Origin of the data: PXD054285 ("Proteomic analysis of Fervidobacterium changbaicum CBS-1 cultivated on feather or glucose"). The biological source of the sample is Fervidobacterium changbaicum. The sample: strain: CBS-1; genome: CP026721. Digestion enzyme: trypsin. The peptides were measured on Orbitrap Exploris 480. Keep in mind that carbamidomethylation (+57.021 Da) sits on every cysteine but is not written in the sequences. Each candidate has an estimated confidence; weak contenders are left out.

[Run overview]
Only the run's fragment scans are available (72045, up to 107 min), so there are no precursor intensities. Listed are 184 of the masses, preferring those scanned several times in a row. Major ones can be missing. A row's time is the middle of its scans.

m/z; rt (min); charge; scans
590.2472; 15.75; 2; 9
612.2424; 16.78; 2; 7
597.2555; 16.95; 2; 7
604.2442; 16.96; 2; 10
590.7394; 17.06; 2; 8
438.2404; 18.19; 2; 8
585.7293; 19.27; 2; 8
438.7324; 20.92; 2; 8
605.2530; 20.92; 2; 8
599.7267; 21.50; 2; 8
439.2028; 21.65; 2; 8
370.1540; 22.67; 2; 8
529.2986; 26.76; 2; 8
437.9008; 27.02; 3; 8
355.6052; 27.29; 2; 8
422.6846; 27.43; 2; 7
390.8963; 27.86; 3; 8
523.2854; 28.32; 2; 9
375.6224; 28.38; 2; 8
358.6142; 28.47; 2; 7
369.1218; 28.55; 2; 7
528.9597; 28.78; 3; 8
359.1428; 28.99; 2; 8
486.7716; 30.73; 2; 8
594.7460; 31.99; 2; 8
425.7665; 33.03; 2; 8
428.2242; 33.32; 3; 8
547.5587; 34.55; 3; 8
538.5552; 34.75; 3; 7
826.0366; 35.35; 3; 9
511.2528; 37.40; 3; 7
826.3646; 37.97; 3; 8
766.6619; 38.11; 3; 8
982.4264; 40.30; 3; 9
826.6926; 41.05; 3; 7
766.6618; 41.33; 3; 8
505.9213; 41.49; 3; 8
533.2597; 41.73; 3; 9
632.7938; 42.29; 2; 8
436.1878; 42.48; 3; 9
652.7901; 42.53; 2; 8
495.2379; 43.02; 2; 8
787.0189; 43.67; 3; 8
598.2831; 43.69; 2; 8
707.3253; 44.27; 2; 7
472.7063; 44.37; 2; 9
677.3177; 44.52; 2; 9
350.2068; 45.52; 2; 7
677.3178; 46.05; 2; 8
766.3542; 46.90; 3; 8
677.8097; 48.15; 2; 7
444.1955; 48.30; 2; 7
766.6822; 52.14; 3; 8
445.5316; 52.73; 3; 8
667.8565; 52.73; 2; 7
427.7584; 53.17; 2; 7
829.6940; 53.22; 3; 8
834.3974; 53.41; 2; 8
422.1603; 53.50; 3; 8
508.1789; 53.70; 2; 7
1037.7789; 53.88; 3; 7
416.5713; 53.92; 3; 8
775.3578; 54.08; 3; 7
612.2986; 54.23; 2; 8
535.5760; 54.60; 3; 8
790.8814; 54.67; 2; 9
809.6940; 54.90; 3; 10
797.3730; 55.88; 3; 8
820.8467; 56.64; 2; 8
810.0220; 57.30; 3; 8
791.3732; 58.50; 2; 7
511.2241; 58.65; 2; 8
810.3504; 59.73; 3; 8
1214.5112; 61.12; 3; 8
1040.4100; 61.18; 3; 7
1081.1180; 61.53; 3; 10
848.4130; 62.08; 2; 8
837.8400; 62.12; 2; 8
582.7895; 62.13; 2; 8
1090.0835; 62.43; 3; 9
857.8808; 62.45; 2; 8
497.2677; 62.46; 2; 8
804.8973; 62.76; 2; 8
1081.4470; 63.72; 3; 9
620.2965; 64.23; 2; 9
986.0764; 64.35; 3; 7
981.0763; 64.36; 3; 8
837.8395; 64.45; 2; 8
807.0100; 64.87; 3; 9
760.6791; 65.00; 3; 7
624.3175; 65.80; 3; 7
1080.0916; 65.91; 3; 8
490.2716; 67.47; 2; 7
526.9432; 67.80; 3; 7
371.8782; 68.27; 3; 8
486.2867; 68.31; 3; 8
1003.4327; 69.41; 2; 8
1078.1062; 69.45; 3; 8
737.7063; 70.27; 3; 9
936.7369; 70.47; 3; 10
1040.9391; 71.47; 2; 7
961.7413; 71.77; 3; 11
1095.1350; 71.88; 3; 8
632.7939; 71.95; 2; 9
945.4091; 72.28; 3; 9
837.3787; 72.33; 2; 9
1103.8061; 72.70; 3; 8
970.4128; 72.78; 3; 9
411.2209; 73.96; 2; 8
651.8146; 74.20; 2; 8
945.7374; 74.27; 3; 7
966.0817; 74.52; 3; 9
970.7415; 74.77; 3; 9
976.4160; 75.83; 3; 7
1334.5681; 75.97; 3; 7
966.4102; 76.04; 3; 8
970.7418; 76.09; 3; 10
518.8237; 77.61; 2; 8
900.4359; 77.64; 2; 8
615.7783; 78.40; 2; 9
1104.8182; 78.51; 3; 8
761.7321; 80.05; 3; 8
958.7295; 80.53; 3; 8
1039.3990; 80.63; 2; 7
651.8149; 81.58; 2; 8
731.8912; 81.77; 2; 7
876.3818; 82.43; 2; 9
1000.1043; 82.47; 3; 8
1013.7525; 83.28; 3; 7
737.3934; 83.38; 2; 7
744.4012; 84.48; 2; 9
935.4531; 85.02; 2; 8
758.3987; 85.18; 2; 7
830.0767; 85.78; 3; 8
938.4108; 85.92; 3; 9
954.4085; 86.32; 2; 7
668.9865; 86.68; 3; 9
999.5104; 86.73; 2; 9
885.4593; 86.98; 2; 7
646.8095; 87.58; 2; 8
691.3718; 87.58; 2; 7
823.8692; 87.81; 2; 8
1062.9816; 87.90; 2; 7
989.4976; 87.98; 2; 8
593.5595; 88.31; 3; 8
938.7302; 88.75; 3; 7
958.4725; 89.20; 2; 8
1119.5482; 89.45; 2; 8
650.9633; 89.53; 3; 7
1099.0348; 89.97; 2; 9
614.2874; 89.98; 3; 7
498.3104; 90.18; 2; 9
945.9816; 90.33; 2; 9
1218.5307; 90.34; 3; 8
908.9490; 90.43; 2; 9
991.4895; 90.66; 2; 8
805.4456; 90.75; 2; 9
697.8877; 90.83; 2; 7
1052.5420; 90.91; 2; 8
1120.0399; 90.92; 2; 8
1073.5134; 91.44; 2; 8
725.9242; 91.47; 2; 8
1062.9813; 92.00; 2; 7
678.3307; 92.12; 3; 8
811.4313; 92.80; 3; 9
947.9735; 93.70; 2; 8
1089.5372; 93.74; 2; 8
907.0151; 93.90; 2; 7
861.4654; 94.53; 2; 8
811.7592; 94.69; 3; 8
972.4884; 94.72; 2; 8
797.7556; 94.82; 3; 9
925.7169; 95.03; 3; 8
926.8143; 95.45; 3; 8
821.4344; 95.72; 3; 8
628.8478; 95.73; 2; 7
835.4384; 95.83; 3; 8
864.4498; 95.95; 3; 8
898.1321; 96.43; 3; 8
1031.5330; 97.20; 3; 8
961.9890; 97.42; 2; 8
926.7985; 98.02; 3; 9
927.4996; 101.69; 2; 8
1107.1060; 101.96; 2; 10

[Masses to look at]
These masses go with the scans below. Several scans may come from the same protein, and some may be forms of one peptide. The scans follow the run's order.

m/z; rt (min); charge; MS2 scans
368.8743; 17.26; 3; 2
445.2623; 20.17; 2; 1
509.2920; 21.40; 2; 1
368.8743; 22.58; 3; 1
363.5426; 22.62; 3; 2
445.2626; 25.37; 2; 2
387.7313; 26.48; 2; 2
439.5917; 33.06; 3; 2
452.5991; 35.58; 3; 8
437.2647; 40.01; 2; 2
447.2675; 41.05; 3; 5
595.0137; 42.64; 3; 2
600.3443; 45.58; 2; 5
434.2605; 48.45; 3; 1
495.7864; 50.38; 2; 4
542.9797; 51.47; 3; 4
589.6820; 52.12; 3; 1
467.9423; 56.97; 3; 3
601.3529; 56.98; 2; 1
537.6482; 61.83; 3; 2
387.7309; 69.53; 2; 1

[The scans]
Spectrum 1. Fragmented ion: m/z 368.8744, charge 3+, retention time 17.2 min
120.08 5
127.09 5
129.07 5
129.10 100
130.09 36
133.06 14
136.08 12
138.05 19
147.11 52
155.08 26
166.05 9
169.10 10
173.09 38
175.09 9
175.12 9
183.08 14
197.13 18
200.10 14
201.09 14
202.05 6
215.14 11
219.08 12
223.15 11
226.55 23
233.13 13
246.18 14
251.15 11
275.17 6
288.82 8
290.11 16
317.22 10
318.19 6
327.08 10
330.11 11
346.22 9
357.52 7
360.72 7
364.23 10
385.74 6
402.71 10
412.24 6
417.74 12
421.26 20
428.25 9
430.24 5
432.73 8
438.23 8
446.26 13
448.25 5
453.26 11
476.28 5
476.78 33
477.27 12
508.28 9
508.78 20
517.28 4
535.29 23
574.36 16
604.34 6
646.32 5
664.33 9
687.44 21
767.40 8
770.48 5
Call: AQAM[Oxidation]IKEGLK (99%)
From: Chaperonin GroEL (groL, A0ABX5QTC8)
Interpreted peaks:
- y1-H2O, 129.10
- y1-NH3, 130.09
- y1, 147.11
- b2-NH3, 183.08
- b2, 200.10
- y3, 317.22
- y7-CH4SO²⁺, 385.74
- y7²⁺, 417.74
- y8-CH4SO²⁺, 421.26
- y4-H2O, 428.25
- y4, 446.26
- y8²⁺, 453.26
- y9-H2O²⁺, 508.28
- y9-NH3²⁺, 508.78
- y9²⁺, 517.28
- y5, 574.36
- y6, 687.44
- y7-CH4SO, 770.48

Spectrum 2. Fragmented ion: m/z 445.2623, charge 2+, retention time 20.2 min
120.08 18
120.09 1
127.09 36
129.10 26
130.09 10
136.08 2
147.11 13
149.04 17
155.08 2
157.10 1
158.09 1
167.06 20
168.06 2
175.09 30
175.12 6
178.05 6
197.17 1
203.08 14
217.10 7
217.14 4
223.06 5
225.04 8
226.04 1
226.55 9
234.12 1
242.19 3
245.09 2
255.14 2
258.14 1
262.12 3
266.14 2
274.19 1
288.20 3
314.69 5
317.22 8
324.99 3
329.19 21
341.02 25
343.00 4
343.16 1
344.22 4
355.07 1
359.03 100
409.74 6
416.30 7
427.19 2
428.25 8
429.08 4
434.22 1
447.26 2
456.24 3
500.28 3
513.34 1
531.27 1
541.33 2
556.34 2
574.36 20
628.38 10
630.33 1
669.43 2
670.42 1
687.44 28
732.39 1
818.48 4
Compared with scan 1, this peptide measures about 215.09 Da lighter. The peaks in common include that scan's y1, y3, y5 and y6. Moved by the same mass, divided by the ion's charge: scan 1's y9²⁺ to 409.74 (y7²⁺ here).
Call: AMIKEGLK (99%)
From: Chaperonin GroEL (groL, A0ABX5QTC8)
Interpreted peaks:
- y1-H2O, 129.10
- y1-NH3, 130.09
- y1, 147.11
- a2, 175.09
- b2, 203.08
- y2-H2O, 242.19
- y3, 317.22
- y6²⁺, 344.22
- y7²⁺, 409.74
- y4-H2O, 428.25
- y5-H2O, 556.34
- y5, 574.36
- b6, 630.33
- y6-H2O, 669.43
- y6, 687.44
- y7, 818.48

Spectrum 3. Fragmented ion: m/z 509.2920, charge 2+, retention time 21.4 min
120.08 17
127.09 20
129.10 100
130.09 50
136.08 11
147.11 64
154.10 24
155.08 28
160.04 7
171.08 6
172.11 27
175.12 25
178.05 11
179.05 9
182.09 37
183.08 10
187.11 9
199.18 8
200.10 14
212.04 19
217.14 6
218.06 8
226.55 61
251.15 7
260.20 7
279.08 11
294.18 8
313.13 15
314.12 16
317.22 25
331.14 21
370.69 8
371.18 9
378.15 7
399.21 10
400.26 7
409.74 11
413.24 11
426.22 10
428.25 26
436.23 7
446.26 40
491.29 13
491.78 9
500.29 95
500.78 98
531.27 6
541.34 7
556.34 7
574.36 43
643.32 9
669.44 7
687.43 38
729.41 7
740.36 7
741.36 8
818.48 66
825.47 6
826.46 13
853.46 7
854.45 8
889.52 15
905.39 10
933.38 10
Compared with scan 2, this peptide measures about 128.06 Da heavier. Shared peaks include scan 2's y1, y3, y5, y6, y7 and y7²⁺. Moved by the same mass: that scan's b2 to 331.14 (b3 here).
Call: QAMIKEGLK (99%)
From: Chaperonin GroEL (groL, A0ABX5QTC8)
Interpreted peaks:
- y1-H2O, 129.10
- y1-NH3, 130.09
- y1, 147.11
- a2, 172.11
- b2-H2O, 182.09
- b2-NH3, 183.08
- b2, 200.10
- y2, 260.20
- b3-H2O, 313.13
- b3-NH3, 314.12
- y3, 317.22
- b3, 331.14
- b7-H2O²⁺, 370.69
- b7-NH3²⁺, 371.18
- y7²⁺, 409.74
- b4-H2O, 426.22
- y4-H2O, 428.25
- b8²⁺, 436.23
- y4, 446.26
- precursor-H2O²⁺, 500.29
- precursor-NH3²⁺, 500.78
- y5-H2O, 556.34
- y5, 574.36
- y6-H2O, 669.44
- y6, 687.43
- b7-NH3, 741.36
- y7, 818.48
- b8-H2O, 853.46
- b8-NH3, 854.45
- y8, 889.52

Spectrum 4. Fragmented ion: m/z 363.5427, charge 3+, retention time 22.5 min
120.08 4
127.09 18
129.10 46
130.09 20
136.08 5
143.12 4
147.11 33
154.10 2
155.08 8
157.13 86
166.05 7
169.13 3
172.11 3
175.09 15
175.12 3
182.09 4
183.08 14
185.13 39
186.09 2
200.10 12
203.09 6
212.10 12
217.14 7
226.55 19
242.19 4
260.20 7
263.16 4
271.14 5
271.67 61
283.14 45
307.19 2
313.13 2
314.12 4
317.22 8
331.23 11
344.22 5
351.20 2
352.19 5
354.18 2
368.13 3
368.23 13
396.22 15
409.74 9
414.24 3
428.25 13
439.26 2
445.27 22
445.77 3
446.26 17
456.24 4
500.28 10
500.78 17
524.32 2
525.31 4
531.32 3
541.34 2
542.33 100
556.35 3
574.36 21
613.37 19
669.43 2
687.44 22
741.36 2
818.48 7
Relative to scan 1, the neutral mass is about 16.00 Da lighter. The peaks in common include scan 1's b2, y1, y3, y4, y5 and y6. Moved by the same mass, divided by the ion's charge: scan 1's y7²⁺ to 409.74.
Call: AQAMIKEGLK (99%)
From: Chaperonin GroEL (groL, A0ABX5QTC8)
Interpreted peaks:
- y1-H2O, 129.10
- y1-NH3, 130.09
- y1, 147.11
- a2, 172.11
- b2-H2O, 182.09
- b2-NH3, 183.08
- b2, 200.10
- y2-H2O, 242.19
- y2, 260.20
- b3, 271.14
- y3, 317.22
- y6²⁺, 344.22
- y7²⁺, 409.74
- y4-H2O, 428.25
- y4, 446.26
- y9-H2O²⁺, 500.28
- y9-NH3²⁺, 500.78
- y5-H2O, 556.35
- y5, 574.36
- y6-H2O, 669.43
- y6, 687.44
- y7, 818.48

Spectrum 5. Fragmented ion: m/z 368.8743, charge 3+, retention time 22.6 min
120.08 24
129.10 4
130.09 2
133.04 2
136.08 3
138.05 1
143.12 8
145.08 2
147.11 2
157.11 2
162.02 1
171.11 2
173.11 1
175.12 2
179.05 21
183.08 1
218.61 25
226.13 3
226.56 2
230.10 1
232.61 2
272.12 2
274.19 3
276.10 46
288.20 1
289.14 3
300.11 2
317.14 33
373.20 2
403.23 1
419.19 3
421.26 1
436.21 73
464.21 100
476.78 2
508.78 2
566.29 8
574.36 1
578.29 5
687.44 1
The same precursor as scan 1, but 5 min later. The peaks in common include scan 1's y1, y5 and y6.
Call: AQAM[Oxidation]IKEGLK (65%)
From: Chaperonin GroEL (groL, A0ABX5QTC8), if the peptide is right
Interpreted peaks:
- y1-H2O, 129.10
- y1-NH3, 130.09
- y1, 147.11
- b2-NH3, 183.08
- y9-NH3²⁺, 508.78
- y5, 574.36
- y6, 687.44

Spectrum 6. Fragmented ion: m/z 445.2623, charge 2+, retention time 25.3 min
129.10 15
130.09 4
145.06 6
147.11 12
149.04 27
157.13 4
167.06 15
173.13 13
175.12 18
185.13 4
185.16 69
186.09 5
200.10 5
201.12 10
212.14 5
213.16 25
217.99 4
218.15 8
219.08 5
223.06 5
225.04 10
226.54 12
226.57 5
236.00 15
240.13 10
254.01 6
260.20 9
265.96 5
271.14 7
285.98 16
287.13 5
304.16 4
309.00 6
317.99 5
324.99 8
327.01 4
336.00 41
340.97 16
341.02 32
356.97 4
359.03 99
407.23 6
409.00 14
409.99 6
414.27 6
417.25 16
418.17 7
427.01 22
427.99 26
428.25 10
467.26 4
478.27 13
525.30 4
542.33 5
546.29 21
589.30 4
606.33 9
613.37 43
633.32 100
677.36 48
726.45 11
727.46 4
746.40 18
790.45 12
Call: VLAQAM[Oxidation]IK (99%)
From: Chaperonin GroEL (groL, A0ABX5QTC8)
Interpreted peaks:
- y1-H2O, 129.10
- y1-NH3, 130.09
- y1, 147.11
- a2, 185.16
- b2, 213.16
- y2, 260.20
- int AQA, 271.14
- y3, 407.23
- y4-CH4SO, 414.27
- int AQAM[Oxidation], 418.17
- y4, 478.27
- y5-CH4SO, 542.33
- y5-NH3, 589.30
- y5, 606.33
- y6-CH4SO, 613.37
- y6, 677.36
- y7-CH4SO, 726.45
- y7, 790.45

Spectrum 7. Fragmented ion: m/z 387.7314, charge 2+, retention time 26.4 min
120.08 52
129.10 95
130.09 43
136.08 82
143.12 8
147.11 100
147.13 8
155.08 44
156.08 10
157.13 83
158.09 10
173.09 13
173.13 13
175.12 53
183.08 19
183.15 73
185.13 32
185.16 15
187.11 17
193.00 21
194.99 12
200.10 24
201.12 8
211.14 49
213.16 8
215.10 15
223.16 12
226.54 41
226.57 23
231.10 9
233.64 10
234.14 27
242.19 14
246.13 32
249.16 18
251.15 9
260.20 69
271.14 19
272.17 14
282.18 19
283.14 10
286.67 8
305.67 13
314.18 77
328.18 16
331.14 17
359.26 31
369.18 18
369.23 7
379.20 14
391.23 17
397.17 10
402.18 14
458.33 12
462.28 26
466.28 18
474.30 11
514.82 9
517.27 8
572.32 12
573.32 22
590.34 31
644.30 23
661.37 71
Call: LAQAMIK (99%)
From: Chaperonin GroEL (groL, A0ABX5QTC8)
Interpreted peaks:
- y1-H2O, 129.10
- y1-NH3, 130.09
- y1, 147.11
- a2, 157.13
- b2, 185.13
- y2-H2O, 242.19
- y2, 260.20
- int AQA, 271.14
- int QAM, 331.14
- y3, 391.23
- int AQAM, 402.18
- y4, 462.28
- y5-NH3, 573.32
- y5, 590.34
- y6, 661.37

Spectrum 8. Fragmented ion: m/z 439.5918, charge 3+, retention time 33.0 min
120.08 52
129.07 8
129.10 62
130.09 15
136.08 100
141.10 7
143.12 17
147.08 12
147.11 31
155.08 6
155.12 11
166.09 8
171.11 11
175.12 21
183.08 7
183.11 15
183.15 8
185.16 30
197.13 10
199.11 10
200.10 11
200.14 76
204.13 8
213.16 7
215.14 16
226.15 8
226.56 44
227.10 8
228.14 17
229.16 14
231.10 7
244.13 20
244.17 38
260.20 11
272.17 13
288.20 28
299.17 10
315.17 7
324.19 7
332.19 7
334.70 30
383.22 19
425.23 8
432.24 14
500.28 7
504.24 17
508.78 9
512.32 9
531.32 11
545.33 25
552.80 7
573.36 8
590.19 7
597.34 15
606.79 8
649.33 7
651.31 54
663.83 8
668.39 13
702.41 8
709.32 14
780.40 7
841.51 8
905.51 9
Against scan 6, the neutral mass is about 427.24 Da heavier. Recurring here: scan 6's b2, y1 and y2. Moved by the same mass: scan 6's y4 to 905.51 (y8 here).
Call: VLAQAM[Oxidation]IKEGLK (50%)
From: Chaperonin GroEL (groL, A0ABX5QTC8), if the peptide is right
Interpreted peaks:
- y1-H2O, 129.10
- y1-NH3, 130.09
- y1, 147.11
- a2, 185.16
- b2, 213.16
- y2, 260.20
- y9-NH3²⁺, 508.78
- y10²⁺, 552.80
- y8-CH4SO, 841.51
- y8, 905.51

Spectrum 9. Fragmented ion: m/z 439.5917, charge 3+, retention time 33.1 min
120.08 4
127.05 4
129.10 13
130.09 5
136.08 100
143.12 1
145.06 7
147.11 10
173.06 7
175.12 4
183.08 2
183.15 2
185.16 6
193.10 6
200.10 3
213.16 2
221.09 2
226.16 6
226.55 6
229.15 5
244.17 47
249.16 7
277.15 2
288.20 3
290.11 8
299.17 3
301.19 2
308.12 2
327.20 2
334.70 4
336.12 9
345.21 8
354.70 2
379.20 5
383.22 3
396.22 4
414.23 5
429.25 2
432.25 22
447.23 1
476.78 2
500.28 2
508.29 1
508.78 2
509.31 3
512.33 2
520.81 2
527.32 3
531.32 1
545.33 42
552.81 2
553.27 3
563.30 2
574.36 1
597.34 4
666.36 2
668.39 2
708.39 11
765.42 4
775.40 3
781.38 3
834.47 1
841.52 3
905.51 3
Against scan 6, this peptide measures about 427.24 Da heavier. Recurring here: scan 6's b2 and y1. Shifted by that mass: scan 6's y3 to 834.47 (y7 here), y4 to 905.51 (y8 here).
Call: VLAQAM[Oxidation]IKEGLK (65%)
From: Chaperonin GroEL (groL, A0ABX5QTC8), if the peptide is right
Interpreted peaks:
- y1-H2O, 129.10
- y1-NH3, 130.09
- y1, 147.11
- a2, 185.16
- b2, 213.16
- y9-H2O²⁺, 508.29
- y9-NH3²⁺, 508.78
- y10-CH4SO²⁺, 520.81
- y10²⁺, 552.81
- y5, 574.36
- y7, 834.47
- y8-CH4SO, 841.52
- y8, 905.51

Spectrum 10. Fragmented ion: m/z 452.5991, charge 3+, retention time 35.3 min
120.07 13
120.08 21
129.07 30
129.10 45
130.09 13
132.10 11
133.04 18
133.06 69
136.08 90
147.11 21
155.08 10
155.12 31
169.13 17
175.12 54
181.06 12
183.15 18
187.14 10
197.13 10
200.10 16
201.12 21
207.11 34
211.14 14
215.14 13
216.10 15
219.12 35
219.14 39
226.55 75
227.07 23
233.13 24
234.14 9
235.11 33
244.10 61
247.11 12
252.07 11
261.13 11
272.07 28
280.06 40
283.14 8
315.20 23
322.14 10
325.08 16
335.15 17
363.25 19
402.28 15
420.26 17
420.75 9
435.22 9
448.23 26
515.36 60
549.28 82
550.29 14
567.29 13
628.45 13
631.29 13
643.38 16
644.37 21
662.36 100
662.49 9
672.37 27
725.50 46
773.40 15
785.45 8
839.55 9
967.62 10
Call: M[Oxidation]VAAGANPILVKR (99%)
From: Chaperonin GroEL (groL, A0ABX5QTC8)
Interpreted peaks:
- y1, 175.12
- a2, 219.12
- b2, 247.11
- y6²⁺, 363.25
- y3, 402.28
- y4, 515.36
- b7-CH4SO, 567.29
- y5, 628.45
- b7, 631.29
- y6, 725.50
- y7, 839.55
- y9, 967.62

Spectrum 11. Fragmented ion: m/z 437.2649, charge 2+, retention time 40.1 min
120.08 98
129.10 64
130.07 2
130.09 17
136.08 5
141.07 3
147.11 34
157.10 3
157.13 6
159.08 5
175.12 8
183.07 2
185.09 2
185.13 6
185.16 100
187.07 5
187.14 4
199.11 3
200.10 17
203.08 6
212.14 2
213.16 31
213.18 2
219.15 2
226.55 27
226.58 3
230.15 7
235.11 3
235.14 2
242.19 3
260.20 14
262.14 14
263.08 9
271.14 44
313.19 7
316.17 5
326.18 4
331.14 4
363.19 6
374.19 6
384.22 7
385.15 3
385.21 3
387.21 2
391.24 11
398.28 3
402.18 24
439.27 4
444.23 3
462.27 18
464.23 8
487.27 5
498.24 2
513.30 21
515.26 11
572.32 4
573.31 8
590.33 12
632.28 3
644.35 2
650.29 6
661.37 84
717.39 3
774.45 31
Compared with scan 6, this peptide measures about 15.99 Da lighter. Shared peaks include scan 6's b2, y1 and y2. Moved by the same mass: scan 6's y3 to 391.24, y4 to 462.27, y5 to 590.33, y6 to 661.37, y7 to 774.45.
Call: VLAQAMIK (99%)
From: Chaperonin GroEL (groL, A0ABX5QTC8)
Interpreted peaks:
- y1-H2O, 129.10
- y1-NH3, 130.09
- y1, 147.11
- int LA-CO, 157.13
- int LA, 185.13
- a2, 185.16
- int AQ, 200.10
- int AM, 203.08
- b2, 213.16
- y2-H2O, 242.19
- y2, 260.20
- int AQA, 271.14
- int LAQ, 313.19
- int AMI, 316.17
- int QAM, 331.14
- int LAQA, 384.22
- y3, 391.24
- int AQAM, 402.18
- int QAMI, 444.23
- y4, 462.27
- y5-NH3, 573.31
- y5, 590.33
- y6-NH3, 644.35
- y6, 661.37
- y7, 774.45

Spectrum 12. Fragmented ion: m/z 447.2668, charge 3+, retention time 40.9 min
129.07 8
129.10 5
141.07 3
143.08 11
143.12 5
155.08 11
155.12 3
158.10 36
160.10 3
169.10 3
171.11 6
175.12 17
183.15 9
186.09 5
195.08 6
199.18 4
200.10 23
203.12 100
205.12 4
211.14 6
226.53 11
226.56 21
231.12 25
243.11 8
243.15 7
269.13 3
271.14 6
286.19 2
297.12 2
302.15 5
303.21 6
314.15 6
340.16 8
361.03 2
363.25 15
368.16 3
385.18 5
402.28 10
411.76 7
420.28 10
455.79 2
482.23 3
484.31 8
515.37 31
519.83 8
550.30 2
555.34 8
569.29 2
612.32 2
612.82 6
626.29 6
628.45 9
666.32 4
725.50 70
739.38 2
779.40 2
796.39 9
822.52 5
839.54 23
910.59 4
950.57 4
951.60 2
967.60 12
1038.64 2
Against scan 10, the neutral mass is about 16.00 Da lighter. Shared peaks include that scan's y1, y3, y4, y5, y6, y6²⁺, y7 and y9. Moved by the same mass: scan 10's b2 to 231.12.
Call: MVAAGANPILVKR (99%)
From: Chaperonin GroEL (groL, A0ABX5QTC8)
Interpreted peaks:
- int AG, 129.07
- int AA, 143.08
- int VA-CO, 143.12
- int VA, 171.11
- y1, 175.12
- int PI-CO, 183.15
- int AN, 186.09
- int AAG, 200.10
- a2, 203.12
- int PI, 211.14
- b2, 231.12
- int GAN, 243.11
- int AAGA, 271.14
- y2-NH3, 286.19
- b3, 302.15
- y2, 303.21
- int AGAN, 314.15
- int GANP, 340.16
- y6²⁺, 363.25
- y3, 402.28
- y7-NH3²⁺, 411.76
- y7²⁺, 420.28
- y8²⁺, 455.79
- y9²⁺, 484.31
- y4, 515.37
- y10²⁺, 519.83
- y11²⁺, 555.34
- y5, 628.45
- y6, 725.50
- y7-NH3, 822.52
- y7, 839.54
- y8, 910.59
- y9-NH3, 950.57
- y9, 967.60
- y10, 1038.64

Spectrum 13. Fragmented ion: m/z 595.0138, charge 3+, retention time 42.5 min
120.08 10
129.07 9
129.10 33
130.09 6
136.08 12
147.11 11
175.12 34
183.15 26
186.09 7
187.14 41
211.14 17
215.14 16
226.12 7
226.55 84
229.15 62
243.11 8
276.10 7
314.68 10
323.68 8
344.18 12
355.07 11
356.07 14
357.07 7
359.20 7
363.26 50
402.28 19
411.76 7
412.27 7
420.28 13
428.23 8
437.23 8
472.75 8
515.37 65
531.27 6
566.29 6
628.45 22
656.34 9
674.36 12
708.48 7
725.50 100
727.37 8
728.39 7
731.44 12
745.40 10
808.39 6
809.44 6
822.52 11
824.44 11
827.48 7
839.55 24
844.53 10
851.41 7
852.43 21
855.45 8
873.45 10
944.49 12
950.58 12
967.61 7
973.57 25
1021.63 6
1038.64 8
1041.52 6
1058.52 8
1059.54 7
Against scan 10, the neutral mass is about 427.24 Da heavier. Recurring here: scan 10's y1, y3, y4, y5, y6, y6²⁺, y7 and y9. Moved by the same mass: scan 10's b2 to 674.36 (b6 here), b7 to 1058.52 (b11 here).
Call: EGLKM[Oxidation]VAAGANPILVKR (99%)
From: Chaperonin GroEL (groL, A0ABX5QTC8)
Interpreted peaks:
- int AG, 129.07
- y1, 175.12
- int PI-CO, 183.15
- int AN, 186.09
- int PI, 211.14
- int GAN, 243.11
- y6²⁺, 363.26
- y3, 402.28
- y7-NH3²⁺, 411.76
- y7²⁺, 420.28
- b9-H2O²⁺, 428.23
- b9²⁺, 437.23
- b10²⁺, 472.75
- y4, 515.37
- y5, 628.45
- b6-H2O, 656.34
- b6, 674.36
- y6-NH3, 708.48
- y6, 725.50
- b7-H2O, 727.37
- b7, 745.40
- y7-NH3, 822.52
- y7, 839.55
- b9-H2O, 855.45
- b9, 873.45
- b10, 944.49
- y9-NH3, 950.58
- y9, 967.61
- y10-NH3, 1021.63
- y10, 1038.64
- b11-NH3, 1041.52
- b11, 1058.52

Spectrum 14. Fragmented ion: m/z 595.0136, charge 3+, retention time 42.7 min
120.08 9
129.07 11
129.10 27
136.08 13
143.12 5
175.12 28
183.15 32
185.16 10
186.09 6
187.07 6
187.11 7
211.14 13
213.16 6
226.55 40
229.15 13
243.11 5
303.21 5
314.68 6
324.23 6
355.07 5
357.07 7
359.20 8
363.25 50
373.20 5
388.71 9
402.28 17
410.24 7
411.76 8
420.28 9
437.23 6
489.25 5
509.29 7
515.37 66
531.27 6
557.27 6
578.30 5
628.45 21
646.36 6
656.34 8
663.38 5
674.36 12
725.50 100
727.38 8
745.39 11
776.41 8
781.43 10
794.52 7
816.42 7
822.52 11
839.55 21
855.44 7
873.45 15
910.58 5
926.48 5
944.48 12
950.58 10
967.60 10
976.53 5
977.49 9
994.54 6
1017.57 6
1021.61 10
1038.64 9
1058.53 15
The same precursor as scan 13 and at about the same time. Shared peaks include that scan's y4, y5, y6, y6²⁺, y7, y7²⁺, y9 and y10.
Call: EGLKM[Oxidation]VAAGANPILVKR (99%)
From: Chaperonin GroEL (groL, A0ABX5QTC8)
Interpreted peaks:
- int AG, 129.07
- y1, 175.12
- int PI-CO, 183.15
- int LV-CO, 185.16
- int AN, 186.09
- b2, 187.07
- int PI, 211.14
- int LV, 213.16
- int GAN, 243.11
- y2, 303.21
- int PIL, 324.23
- y6²⁺, 363.25
- b7²⁺, 373.20
- y3, 402.28
- b4-H2O, 410.24
- y7-NH3²⁺, 411.76
- y7²⁺, 420.28
- b9²⁺, 437.23
- y4, 515.37
- b5-H2O, 557.27
- b12²⁺, 578.30
- y5, 628.45
- a6, 646.36
- b6-H2O, 656.34
- b6, 674.36
- y6, 725.50
- b7-H2O, 727.38
- b7, 745.39
- b8, 816.42
- y7-NH3, 822.52
- y7, 839.55
- b9-H2O, 855.44
- b9, 873.45
- y8, 910.58
- b10-H2O, 926.48
- b10, 944.48
- y9-NH3, 950.58
- y9, 967.60
- y10-NH3, 1021.61
- y10, 1038.64
- b11, 1058.53

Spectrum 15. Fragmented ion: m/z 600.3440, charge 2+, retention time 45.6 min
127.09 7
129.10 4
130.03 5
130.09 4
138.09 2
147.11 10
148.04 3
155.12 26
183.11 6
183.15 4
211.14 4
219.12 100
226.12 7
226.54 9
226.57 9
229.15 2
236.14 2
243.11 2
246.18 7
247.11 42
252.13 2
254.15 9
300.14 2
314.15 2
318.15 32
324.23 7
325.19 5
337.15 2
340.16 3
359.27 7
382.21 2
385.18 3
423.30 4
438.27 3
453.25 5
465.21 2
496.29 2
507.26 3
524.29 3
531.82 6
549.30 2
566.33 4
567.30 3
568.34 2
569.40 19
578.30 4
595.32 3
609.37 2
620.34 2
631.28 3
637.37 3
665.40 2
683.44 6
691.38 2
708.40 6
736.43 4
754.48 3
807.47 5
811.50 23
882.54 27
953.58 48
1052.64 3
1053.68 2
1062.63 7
Relative to scan 10, the neutral mass is about 156.10 Da lighter. Shared peaks include that scan's b2 and b7. Moved by the same mass: that scan's y3 to 246.18 (y2 here), y4 to 359.27 (y3 here), y6 to 569.40 (y5 here), y7 to 683.44 (y6 here), y9 to 811.50 (y8 here).
Call: M[Oxidation]VAAGANPILVK (99%)
From: Chaperonin GroEL (groL, A0ABX5QTC8)
Interpreted peaks:
- y1-H2O, 129.10
- y1-NH3, 130.09
- y1, 147.11
- b2-CH4SO, 183.11
- int PI-CO, 183.15
- int PI, 211.14
- a2, 219.12
- y2-NH3, 229.15
- int GAN, 243.11
- y2, 246.18
- b2, 247.11
- b3-CH4SO, 254.15
- b3-H2O, 300.14
- int AGAN, 314.15
- b3, 318.15
- int PIL, 324.23
- b4-CH4SO, 325.19
- int GANP, 340.16
- y3, 359.27
- b5-CH4SO, 382.21
- int PILV, 423.30
- int NPIL, 438.27
- b6-CH4SO, 453.25
- y5, 569.40
- b7, 631.28
- y6, 683.44
- y7, 754.48
- y8, 811.50
- y9, 882.54
- y10, 953.58
- y11, 1052.64

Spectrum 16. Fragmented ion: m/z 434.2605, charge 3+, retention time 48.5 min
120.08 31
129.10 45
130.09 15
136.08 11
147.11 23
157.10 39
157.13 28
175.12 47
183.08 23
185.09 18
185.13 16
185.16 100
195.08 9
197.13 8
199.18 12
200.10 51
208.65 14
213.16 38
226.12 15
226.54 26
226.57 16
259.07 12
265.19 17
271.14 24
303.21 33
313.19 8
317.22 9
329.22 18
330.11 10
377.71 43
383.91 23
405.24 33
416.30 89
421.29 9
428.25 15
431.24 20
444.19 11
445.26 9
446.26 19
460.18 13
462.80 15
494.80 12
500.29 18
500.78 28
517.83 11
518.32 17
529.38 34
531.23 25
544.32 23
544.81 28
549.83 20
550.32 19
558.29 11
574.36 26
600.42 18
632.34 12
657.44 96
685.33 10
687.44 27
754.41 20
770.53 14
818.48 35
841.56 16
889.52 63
Compared with scan 4, this peptide measures about 212.15 Da heavier. The peaks in common include scan 4's y1, y3, y4, y5, y6 and y7.
Call: VLAQAMIKEGLK (99%)
From: Chaperonin GroEL (groL, A0ABX5QTC8)
Interpreted peaks:
- y1-H2O, 129.10
- y1-NH3, 130.09
- y1, 147.11
- a2, 185.16
- b2, 213.16
- int AQA, 271.14
- int LAQ, 313.19
- y3, 317.22
- y4-H2O, 428.25
- y8²⁺, 445.26
- y4, 446.26
- y9-H2O²⁺, 500.29
- y9-NH3²⁺, 500.78
- y10²⁺, 544.81
- y5, 574.36
- y6, 687.44
- y7, 818.48
- y8, 889.52

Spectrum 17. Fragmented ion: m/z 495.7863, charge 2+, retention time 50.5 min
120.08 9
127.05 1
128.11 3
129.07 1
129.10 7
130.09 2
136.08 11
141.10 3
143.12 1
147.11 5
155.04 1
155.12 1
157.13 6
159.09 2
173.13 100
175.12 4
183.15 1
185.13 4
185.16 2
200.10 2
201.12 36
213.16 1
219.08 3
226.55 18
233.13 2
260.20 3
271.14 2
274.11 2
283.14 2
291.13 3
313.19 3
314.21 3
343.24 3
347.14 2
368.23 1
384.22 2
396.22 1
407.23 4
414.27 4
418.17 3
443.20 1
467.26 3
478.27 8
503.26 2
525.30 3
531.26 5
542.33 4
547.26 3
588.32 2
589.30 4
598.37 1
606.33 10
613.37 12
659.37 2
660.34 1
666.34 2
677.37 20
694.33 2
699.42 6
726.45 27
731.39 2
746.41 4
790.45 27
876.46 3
Relative to scan 6, the neutral mass is about 101.05 Da heavier. Shared peaks include scan 6's y1, y2, y3, y4, y5, y6 and y7. Shifted by that mass: scan 6's b2 to 314.21 (b3 here).
Call: TVLAQAM[Oxidation]IK (99%)
From: Chaperonin GroEL (groL, A0ABX5QTC8)
Interpreted peaks:
- y1-H2O, 129.10
- y1-NH3, 130.09
- y1, 147.11
- int LA-CO, 157.13
- a2, 173.13
- int LA, 185.13
- int VL-CO, 185.16
- int AQ, 200.10
- b2, 201.12
- int VL, 213.16
- int AM[Oxidation], 219.08
- y2, 260.20
- int AQA, 271.14
- int LAQ, 313.19
- b3, 314.21
- y3-CH4SO, 343.24
- int QAM[Oxidation], 347.14
- int LAQA, 384.22
- y3, 407.23
- y4-CH4SO, 414.27
- int AQAM[Oxidation], 418.17
- y4, 478.27
- y5-CH4SO, 542.33
- y5-NH3, 589.30
- y5, 606.33
- y6-CH4SO, 613.37
- y6-NH3, 660.34
- y6, 677.37
- y7-CH4SO, 726.45
- y7, 790.45

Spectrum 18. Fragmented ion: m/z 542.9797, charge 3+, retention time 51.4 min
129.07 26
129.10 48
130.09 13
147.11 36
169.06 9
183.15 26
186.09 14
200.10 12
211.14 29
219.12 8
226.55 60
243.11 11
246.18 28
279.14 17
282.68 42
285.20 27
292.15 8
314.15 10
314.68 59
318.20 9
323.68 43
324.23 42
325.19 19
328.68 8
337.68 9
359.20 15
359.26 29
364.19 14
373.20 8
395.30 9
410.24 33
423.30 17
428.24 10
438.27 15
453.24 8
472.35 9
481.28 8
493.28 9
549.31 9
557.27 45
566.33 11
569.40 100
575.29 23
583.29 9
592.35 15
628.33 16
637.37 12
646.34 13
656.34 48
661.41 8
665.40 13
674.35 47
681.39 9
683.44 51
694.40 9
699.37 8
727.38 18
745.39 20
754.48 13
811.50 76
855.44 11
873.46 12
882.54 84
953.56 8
Against scan 14, the neutral mass is about 156.10 Da lighter. Shared peaks include that scan's b6, b7 and b7²⁺. Moved by the same mass: that scan's y2 to 147.11 (y1 here), y3 to 246.18 (y2 here), y4 to 359.26 (y3 here), y5 to 472.35 (y4 here), y6 to 569.40 (y5 here).
Call: EGLKM[Oxidation]VAAGANPILVK (99%)
From: Chaperonin GroEL (groL, A0ABX5QTC8)
Interpreted peaks:
- int AG, 129.07
- y1-H2O, 129.10
- y1-NH3, 130.09
- y1, 147.11
- b2-H2O, 169.06
- int PI-CO, 183.15
- int AN, 186.09
- int AAG, 200.10
- int PI, 211.14
- int GAN, 243.11
- y2, 246.18
- b5-H2O²⁺, 279.14
- y5²⁺, 285.20
- int AGAN, 314.15
- int PIL, 324.23
- int NPI, 325.19
- b6-H2O²⁺, 328.68
- b6²⁺, 337.68
- y3, 359.26
- b7-H2O²⁺, 364.19
- b7²⁺, 373.20
- b4-H2O, 410.24
- int PILV, 423.30
- int NPIL, 438.27
- y4, 472.35
- b5-H2O, 557.27
- y5, 569.40
- b5, 575.29
- b6-H2O, 656.34
- b6, 674.35
- b7-CH4SO, 681.39
- y6, 683.44
- b7-H2O, 727.38
- b7, 745.39
- y7, 754.48
- y8, 811.50
- b9-H2O, 855.44
- y9, 882.54

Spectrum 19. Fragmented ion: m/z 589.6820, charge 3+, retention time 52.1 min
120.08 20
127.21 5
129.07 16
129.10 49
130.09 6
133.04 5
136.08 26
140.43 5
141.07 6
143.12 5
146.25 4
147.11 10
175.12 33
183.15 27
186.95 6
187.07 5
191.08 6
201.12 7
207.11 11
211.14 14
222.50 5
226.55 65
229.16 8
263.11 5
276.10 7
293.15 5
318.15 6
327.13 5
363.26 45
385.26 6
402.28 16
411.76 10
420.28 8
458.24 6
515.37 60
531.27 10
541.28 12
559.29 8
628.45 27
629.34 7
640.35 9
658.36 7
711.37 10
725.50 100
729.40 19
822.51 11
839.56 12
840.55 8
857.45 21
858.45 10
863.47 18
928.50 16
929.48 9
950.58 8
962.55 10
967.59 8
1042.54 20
Relative to scan 14, this peptide measures about 15.99 Da lighter. Shared peaks include that scan's b2, y1, y3, y4, y5, y6, y6²⁺ and y7²⁺. Moved by the same mass: that scan's b6 to 658.36, b7 to 729.40, b9 to 857.45, b10 to 928.50, b11 to 1042.54.
Call: EGLKMVAAGANPILVKR (99%)
From: Chaperonin GroEL (groL, A0ABX5QTC8)
Interpreted peaks:
- int AG, 129.07
- y1, 175.12
- int PI-CO, 183.15
- b2, 187.07
- int PI, 211.14
- y6²⁺, 363.26
- y3, 402.28
- y7-NH3²⁺, 411.76
- y7²⁺, 420.28
- y4, 515.37
- b5-H2O, 541.28
- b5, 559.29
- y5, 628.45
- b6-H2O, 640.35
- b6, 658.36
- y6, 725.50
- b7, 729.40
- y7-NH3, 822.51
- b9, 857.45
- b10, 928.50
- y9-NH3, 950.58
- b11, 1042.54

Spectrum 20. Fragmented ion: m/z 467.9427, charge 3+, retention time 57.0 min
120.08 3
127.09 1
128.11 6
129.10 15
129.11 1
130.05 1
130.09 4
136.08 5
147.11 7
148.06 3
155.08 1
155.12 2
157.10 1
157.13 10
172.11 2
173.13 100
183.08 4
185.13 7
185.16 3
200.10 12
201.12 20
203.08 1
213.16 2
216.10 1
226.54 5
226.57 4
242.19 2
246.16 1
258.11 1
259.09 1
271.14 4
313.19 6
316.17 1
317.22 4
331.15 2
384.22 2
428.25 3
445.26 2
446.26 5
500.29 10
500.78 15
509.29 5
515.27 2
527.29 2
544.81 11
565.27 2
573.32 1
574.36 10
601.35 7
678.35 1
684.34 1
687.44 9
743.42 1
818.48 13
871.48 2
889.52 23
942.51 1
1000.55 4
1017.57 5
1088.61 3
Relative to scan 16, the neutral mass is about 101.05 Da heavier. Recurring here: scan 16's y3, y4, y5, y6, y7, y8, y8²⁺ and y10²⁺.
Call: TVLAQAMIKEGLK (99%)
From: Chaperonin GroEL (groL, A0ABX5QTC8)
Interpreted peaks:
- y1-H2O, 129.10
- y1-NH3, 130.09
- y1, 147.11
- int LA-CO, 157.13
- int AQ-CO, 172.11
- a2, 173.13
- int LA, 185.13
- int VL-CO, 185.16
- int AQ, 200.10
- b2, 201.12
- int AM, 203.08
- int VL, 213.16
- y2-H2O, 242.19
- int AQA, 271.14
- int LAQ, 313.19
- int AMI, 316.17
- y3, 317.22
- int QAM, 331.15
- int LAQA, 384.22
- y4-H2O, 428.25
- y8²⁺, 445.26
- y4, 446.26
- y9-H2O²⁺, 500.29
- y9-NH3²⁺, 500.78
- y9²⁺, 509.29
- y10²⁺, 544.81
- y5, 574.36
- y11²⁺, 601.35
- y6, 687.44
- y7, 818.48
- y8, 889.52
- y9-NH3, 1000.55
- y9, 1017.57
- y10, 1088.61

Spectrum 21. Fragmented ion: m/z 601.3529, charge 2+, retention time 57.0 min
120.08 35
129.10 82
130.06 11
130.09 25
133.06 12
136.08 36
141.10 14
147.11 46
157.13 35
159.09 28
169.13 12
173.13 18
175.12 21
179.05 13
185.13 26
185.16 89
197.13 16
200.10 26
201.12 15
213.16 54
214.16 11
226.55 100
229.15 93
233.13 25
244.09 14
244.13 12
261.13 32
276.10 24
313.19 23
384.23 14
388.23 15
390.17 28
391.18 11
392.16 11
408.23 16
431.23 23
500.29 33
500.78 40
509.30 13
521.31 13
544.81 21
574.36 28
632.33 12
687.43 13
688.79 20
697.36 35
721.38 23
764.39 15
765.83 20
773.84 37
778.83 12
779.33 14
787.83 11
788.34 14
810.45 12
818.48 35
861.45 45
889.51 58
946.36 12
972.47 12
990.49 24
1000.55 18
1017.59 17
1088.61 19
Against scan 16, the neutral mass is about 99.07 Da lighter. Shared peaks include that scan's y1, y5, y6, y7, y8 and y10²⁺.
Call: LAQAMIKEGLK (99%)
From: Chaperonin GroEL (groL, A0ABX5QTC8)
Interpreted peaks:
- y1-H2O, 129.10
- y1-NH3, 130.09
- y1, 147.11
- a2, 157.13
- b2, 185.13
- b3, 313.19
- b4, 384.23
- y9-H2O²⁺, 500.29
- y9-NH3²⁺, 500.78
- y9²⁺, 509.30
- y10²⁺, 544.81
- y5, 574.36
- y6, 687.43
- y7, 818.48
- y8, 889.51
- y9-NH3, 1000.55
- y9, 1017.59
- y10, 1088.61

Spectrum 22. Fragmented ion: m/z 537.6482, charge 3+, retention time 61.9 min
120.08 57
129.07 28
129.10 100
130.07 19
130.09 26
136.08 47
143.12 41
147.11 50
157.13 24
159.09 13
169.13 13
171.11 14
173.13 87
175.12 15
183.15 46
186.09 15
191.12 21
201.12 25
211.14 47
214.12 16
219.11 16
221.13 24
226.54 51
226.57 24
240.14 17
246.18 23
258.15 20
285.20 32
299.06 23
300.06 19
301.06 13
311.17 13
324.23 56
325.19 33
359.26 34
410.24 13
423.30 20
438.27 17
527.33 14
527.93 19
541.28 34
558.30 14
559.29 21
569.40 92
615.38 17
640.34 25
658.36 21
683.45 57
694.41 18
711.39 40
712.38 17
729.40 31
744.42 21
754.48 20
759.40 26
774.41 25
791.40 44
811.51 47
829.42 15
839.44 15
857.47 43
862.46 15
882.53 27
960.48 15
Relative to scan 18, the neutral mass is about 15.99 Da lighter. The peaks in common include that scan's y2, y3, y5, y5²⁺, y6, y7, y8 and y9. Shifted by that mass: that scan's b5 to 559.29, b6 to 658.36, b7 to 729.40.
Call: EGLKMVAAGANPILVK (99%)
From: Chaperonin GroEL (groL, A0ABX5QTC8)
Interpreted peaks:
- y1-H2O, 129.10
- y1-NH3, 130.09
- y1, 147.11
- y2, 246.18
- y5²⁺, 285.20
- int PIL, 324.23
- y3, 359.26
- b4-H2O, 410.24
- int PILV, 423.30
- int NPIL, 438.27
- b5-H2O, 541.28
- b5, 559.29
- y5, 569.40
- b6-H2O, 640.34
- b6, 658.36
- y6, 683.45
- b7-H2O, 711.39
- b7-NH3, 712.38
- b7, 729.40
- y7, 754.48
- y8, 811.51
- b9-H2O, 839.44
- b9, 857.47
- y9, 882.53

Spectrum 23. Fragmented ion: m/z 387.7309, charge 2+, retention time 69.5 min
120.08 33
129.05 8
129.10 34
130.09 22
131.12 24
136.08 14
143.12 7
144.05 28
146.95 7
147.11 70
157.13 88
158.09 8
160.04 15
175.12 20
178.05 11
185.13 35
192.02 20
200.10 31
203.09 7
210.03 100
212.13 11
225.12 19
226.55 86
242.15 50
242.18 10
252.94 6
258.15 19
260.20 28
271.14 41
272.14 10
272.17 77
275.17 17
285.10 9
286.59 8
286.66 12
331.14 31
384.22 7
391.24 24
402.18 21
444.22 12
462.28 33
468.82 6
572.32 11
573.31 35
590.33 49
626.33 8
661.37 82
The same precursor as scan 7, but 43 min later. Shared peaks include scan 7's b2, y1, y2, y3, y4, y5 and y6.
Call: LAQAMIK (99%)
From: Chaperonin GroEL (groL, A0ABX5QTC8)
Interpreted peaks:
- y1-H2O, 129.10
- y1-NH3, 130.09
- y1, 147.11
- a2, 157.13
- b2, 185.13
- y2, 260.20
- int AQA, 271.14
- int QAM, 331.14
- b4, 384.22
- y3, 391.24
- int AQAM, 402.18
- int QAMI, 444.22
- y4, 462.28
- y5-NH3, 573.31
- y5, 590.33
- y6, 661.37

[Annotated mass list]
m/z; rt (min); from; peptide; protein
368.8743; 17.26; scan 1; AQAM[Oxidation]IKEGLK; groL
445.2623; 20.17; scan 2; AMIKEGLK; groL
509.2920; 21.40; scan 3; QAMIKEGLK; groL
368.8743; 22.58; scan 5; AQAM[Oxidation]IKEGLK (uncertain); groL, if the peptide is right
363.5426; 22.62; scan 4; AQAMIKEGLK; groL
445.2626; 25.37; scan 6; VLAQAM[Oxidation]IK; groL
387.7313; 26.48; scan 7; LAQAMIK; groL
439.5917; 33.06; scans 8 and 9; VLAQAM[Oxidation]IKEGLK (uncertain); groL, if the peptide is right
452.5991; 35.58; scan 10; M[Oxidation]VAAGANPILVKR; groL
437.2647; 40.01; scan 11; VLAQAMIK; groL
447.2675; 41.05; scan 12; MVAAGANPILVKR; groL
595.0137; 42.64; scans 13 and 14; EGLKM[Oxidation]VAAGANPILVKR; groL
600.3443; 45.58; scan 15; M[Oxidation]VAAGANPILVK; groL
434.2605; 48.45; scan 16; VLAQAMIKEGLK; groL
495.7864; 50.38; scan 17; TVLAQAM[Oxidation]IK; groL
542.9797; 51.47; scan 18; EGLKM[Oxidation]VAAGANPILVK; groL
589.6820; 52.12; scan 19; EGLKMVAAGANPILVKR; groL
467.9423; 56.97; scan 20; TVLAQAMIKEGLK; groL
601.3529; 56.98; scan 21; LAQAMIKEGLK; groL
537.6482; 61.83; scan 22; EGLKMVAAGANPILVK; groL
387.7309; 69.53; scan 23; LAQAMIK; groL

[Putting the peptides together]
- Scans 1, 2, 3, 4, 6, 7, 10, 11, 12, 13, 14, 15, 16, 17, 18, 19, 20, 21, 22 and 23: 13 peptides of Chaperonin GroEL (groL, A0ABX5QTC8). These scans cover residues 92-117 of its 538 residues. Scans 5, 8 and 9 may belong here too.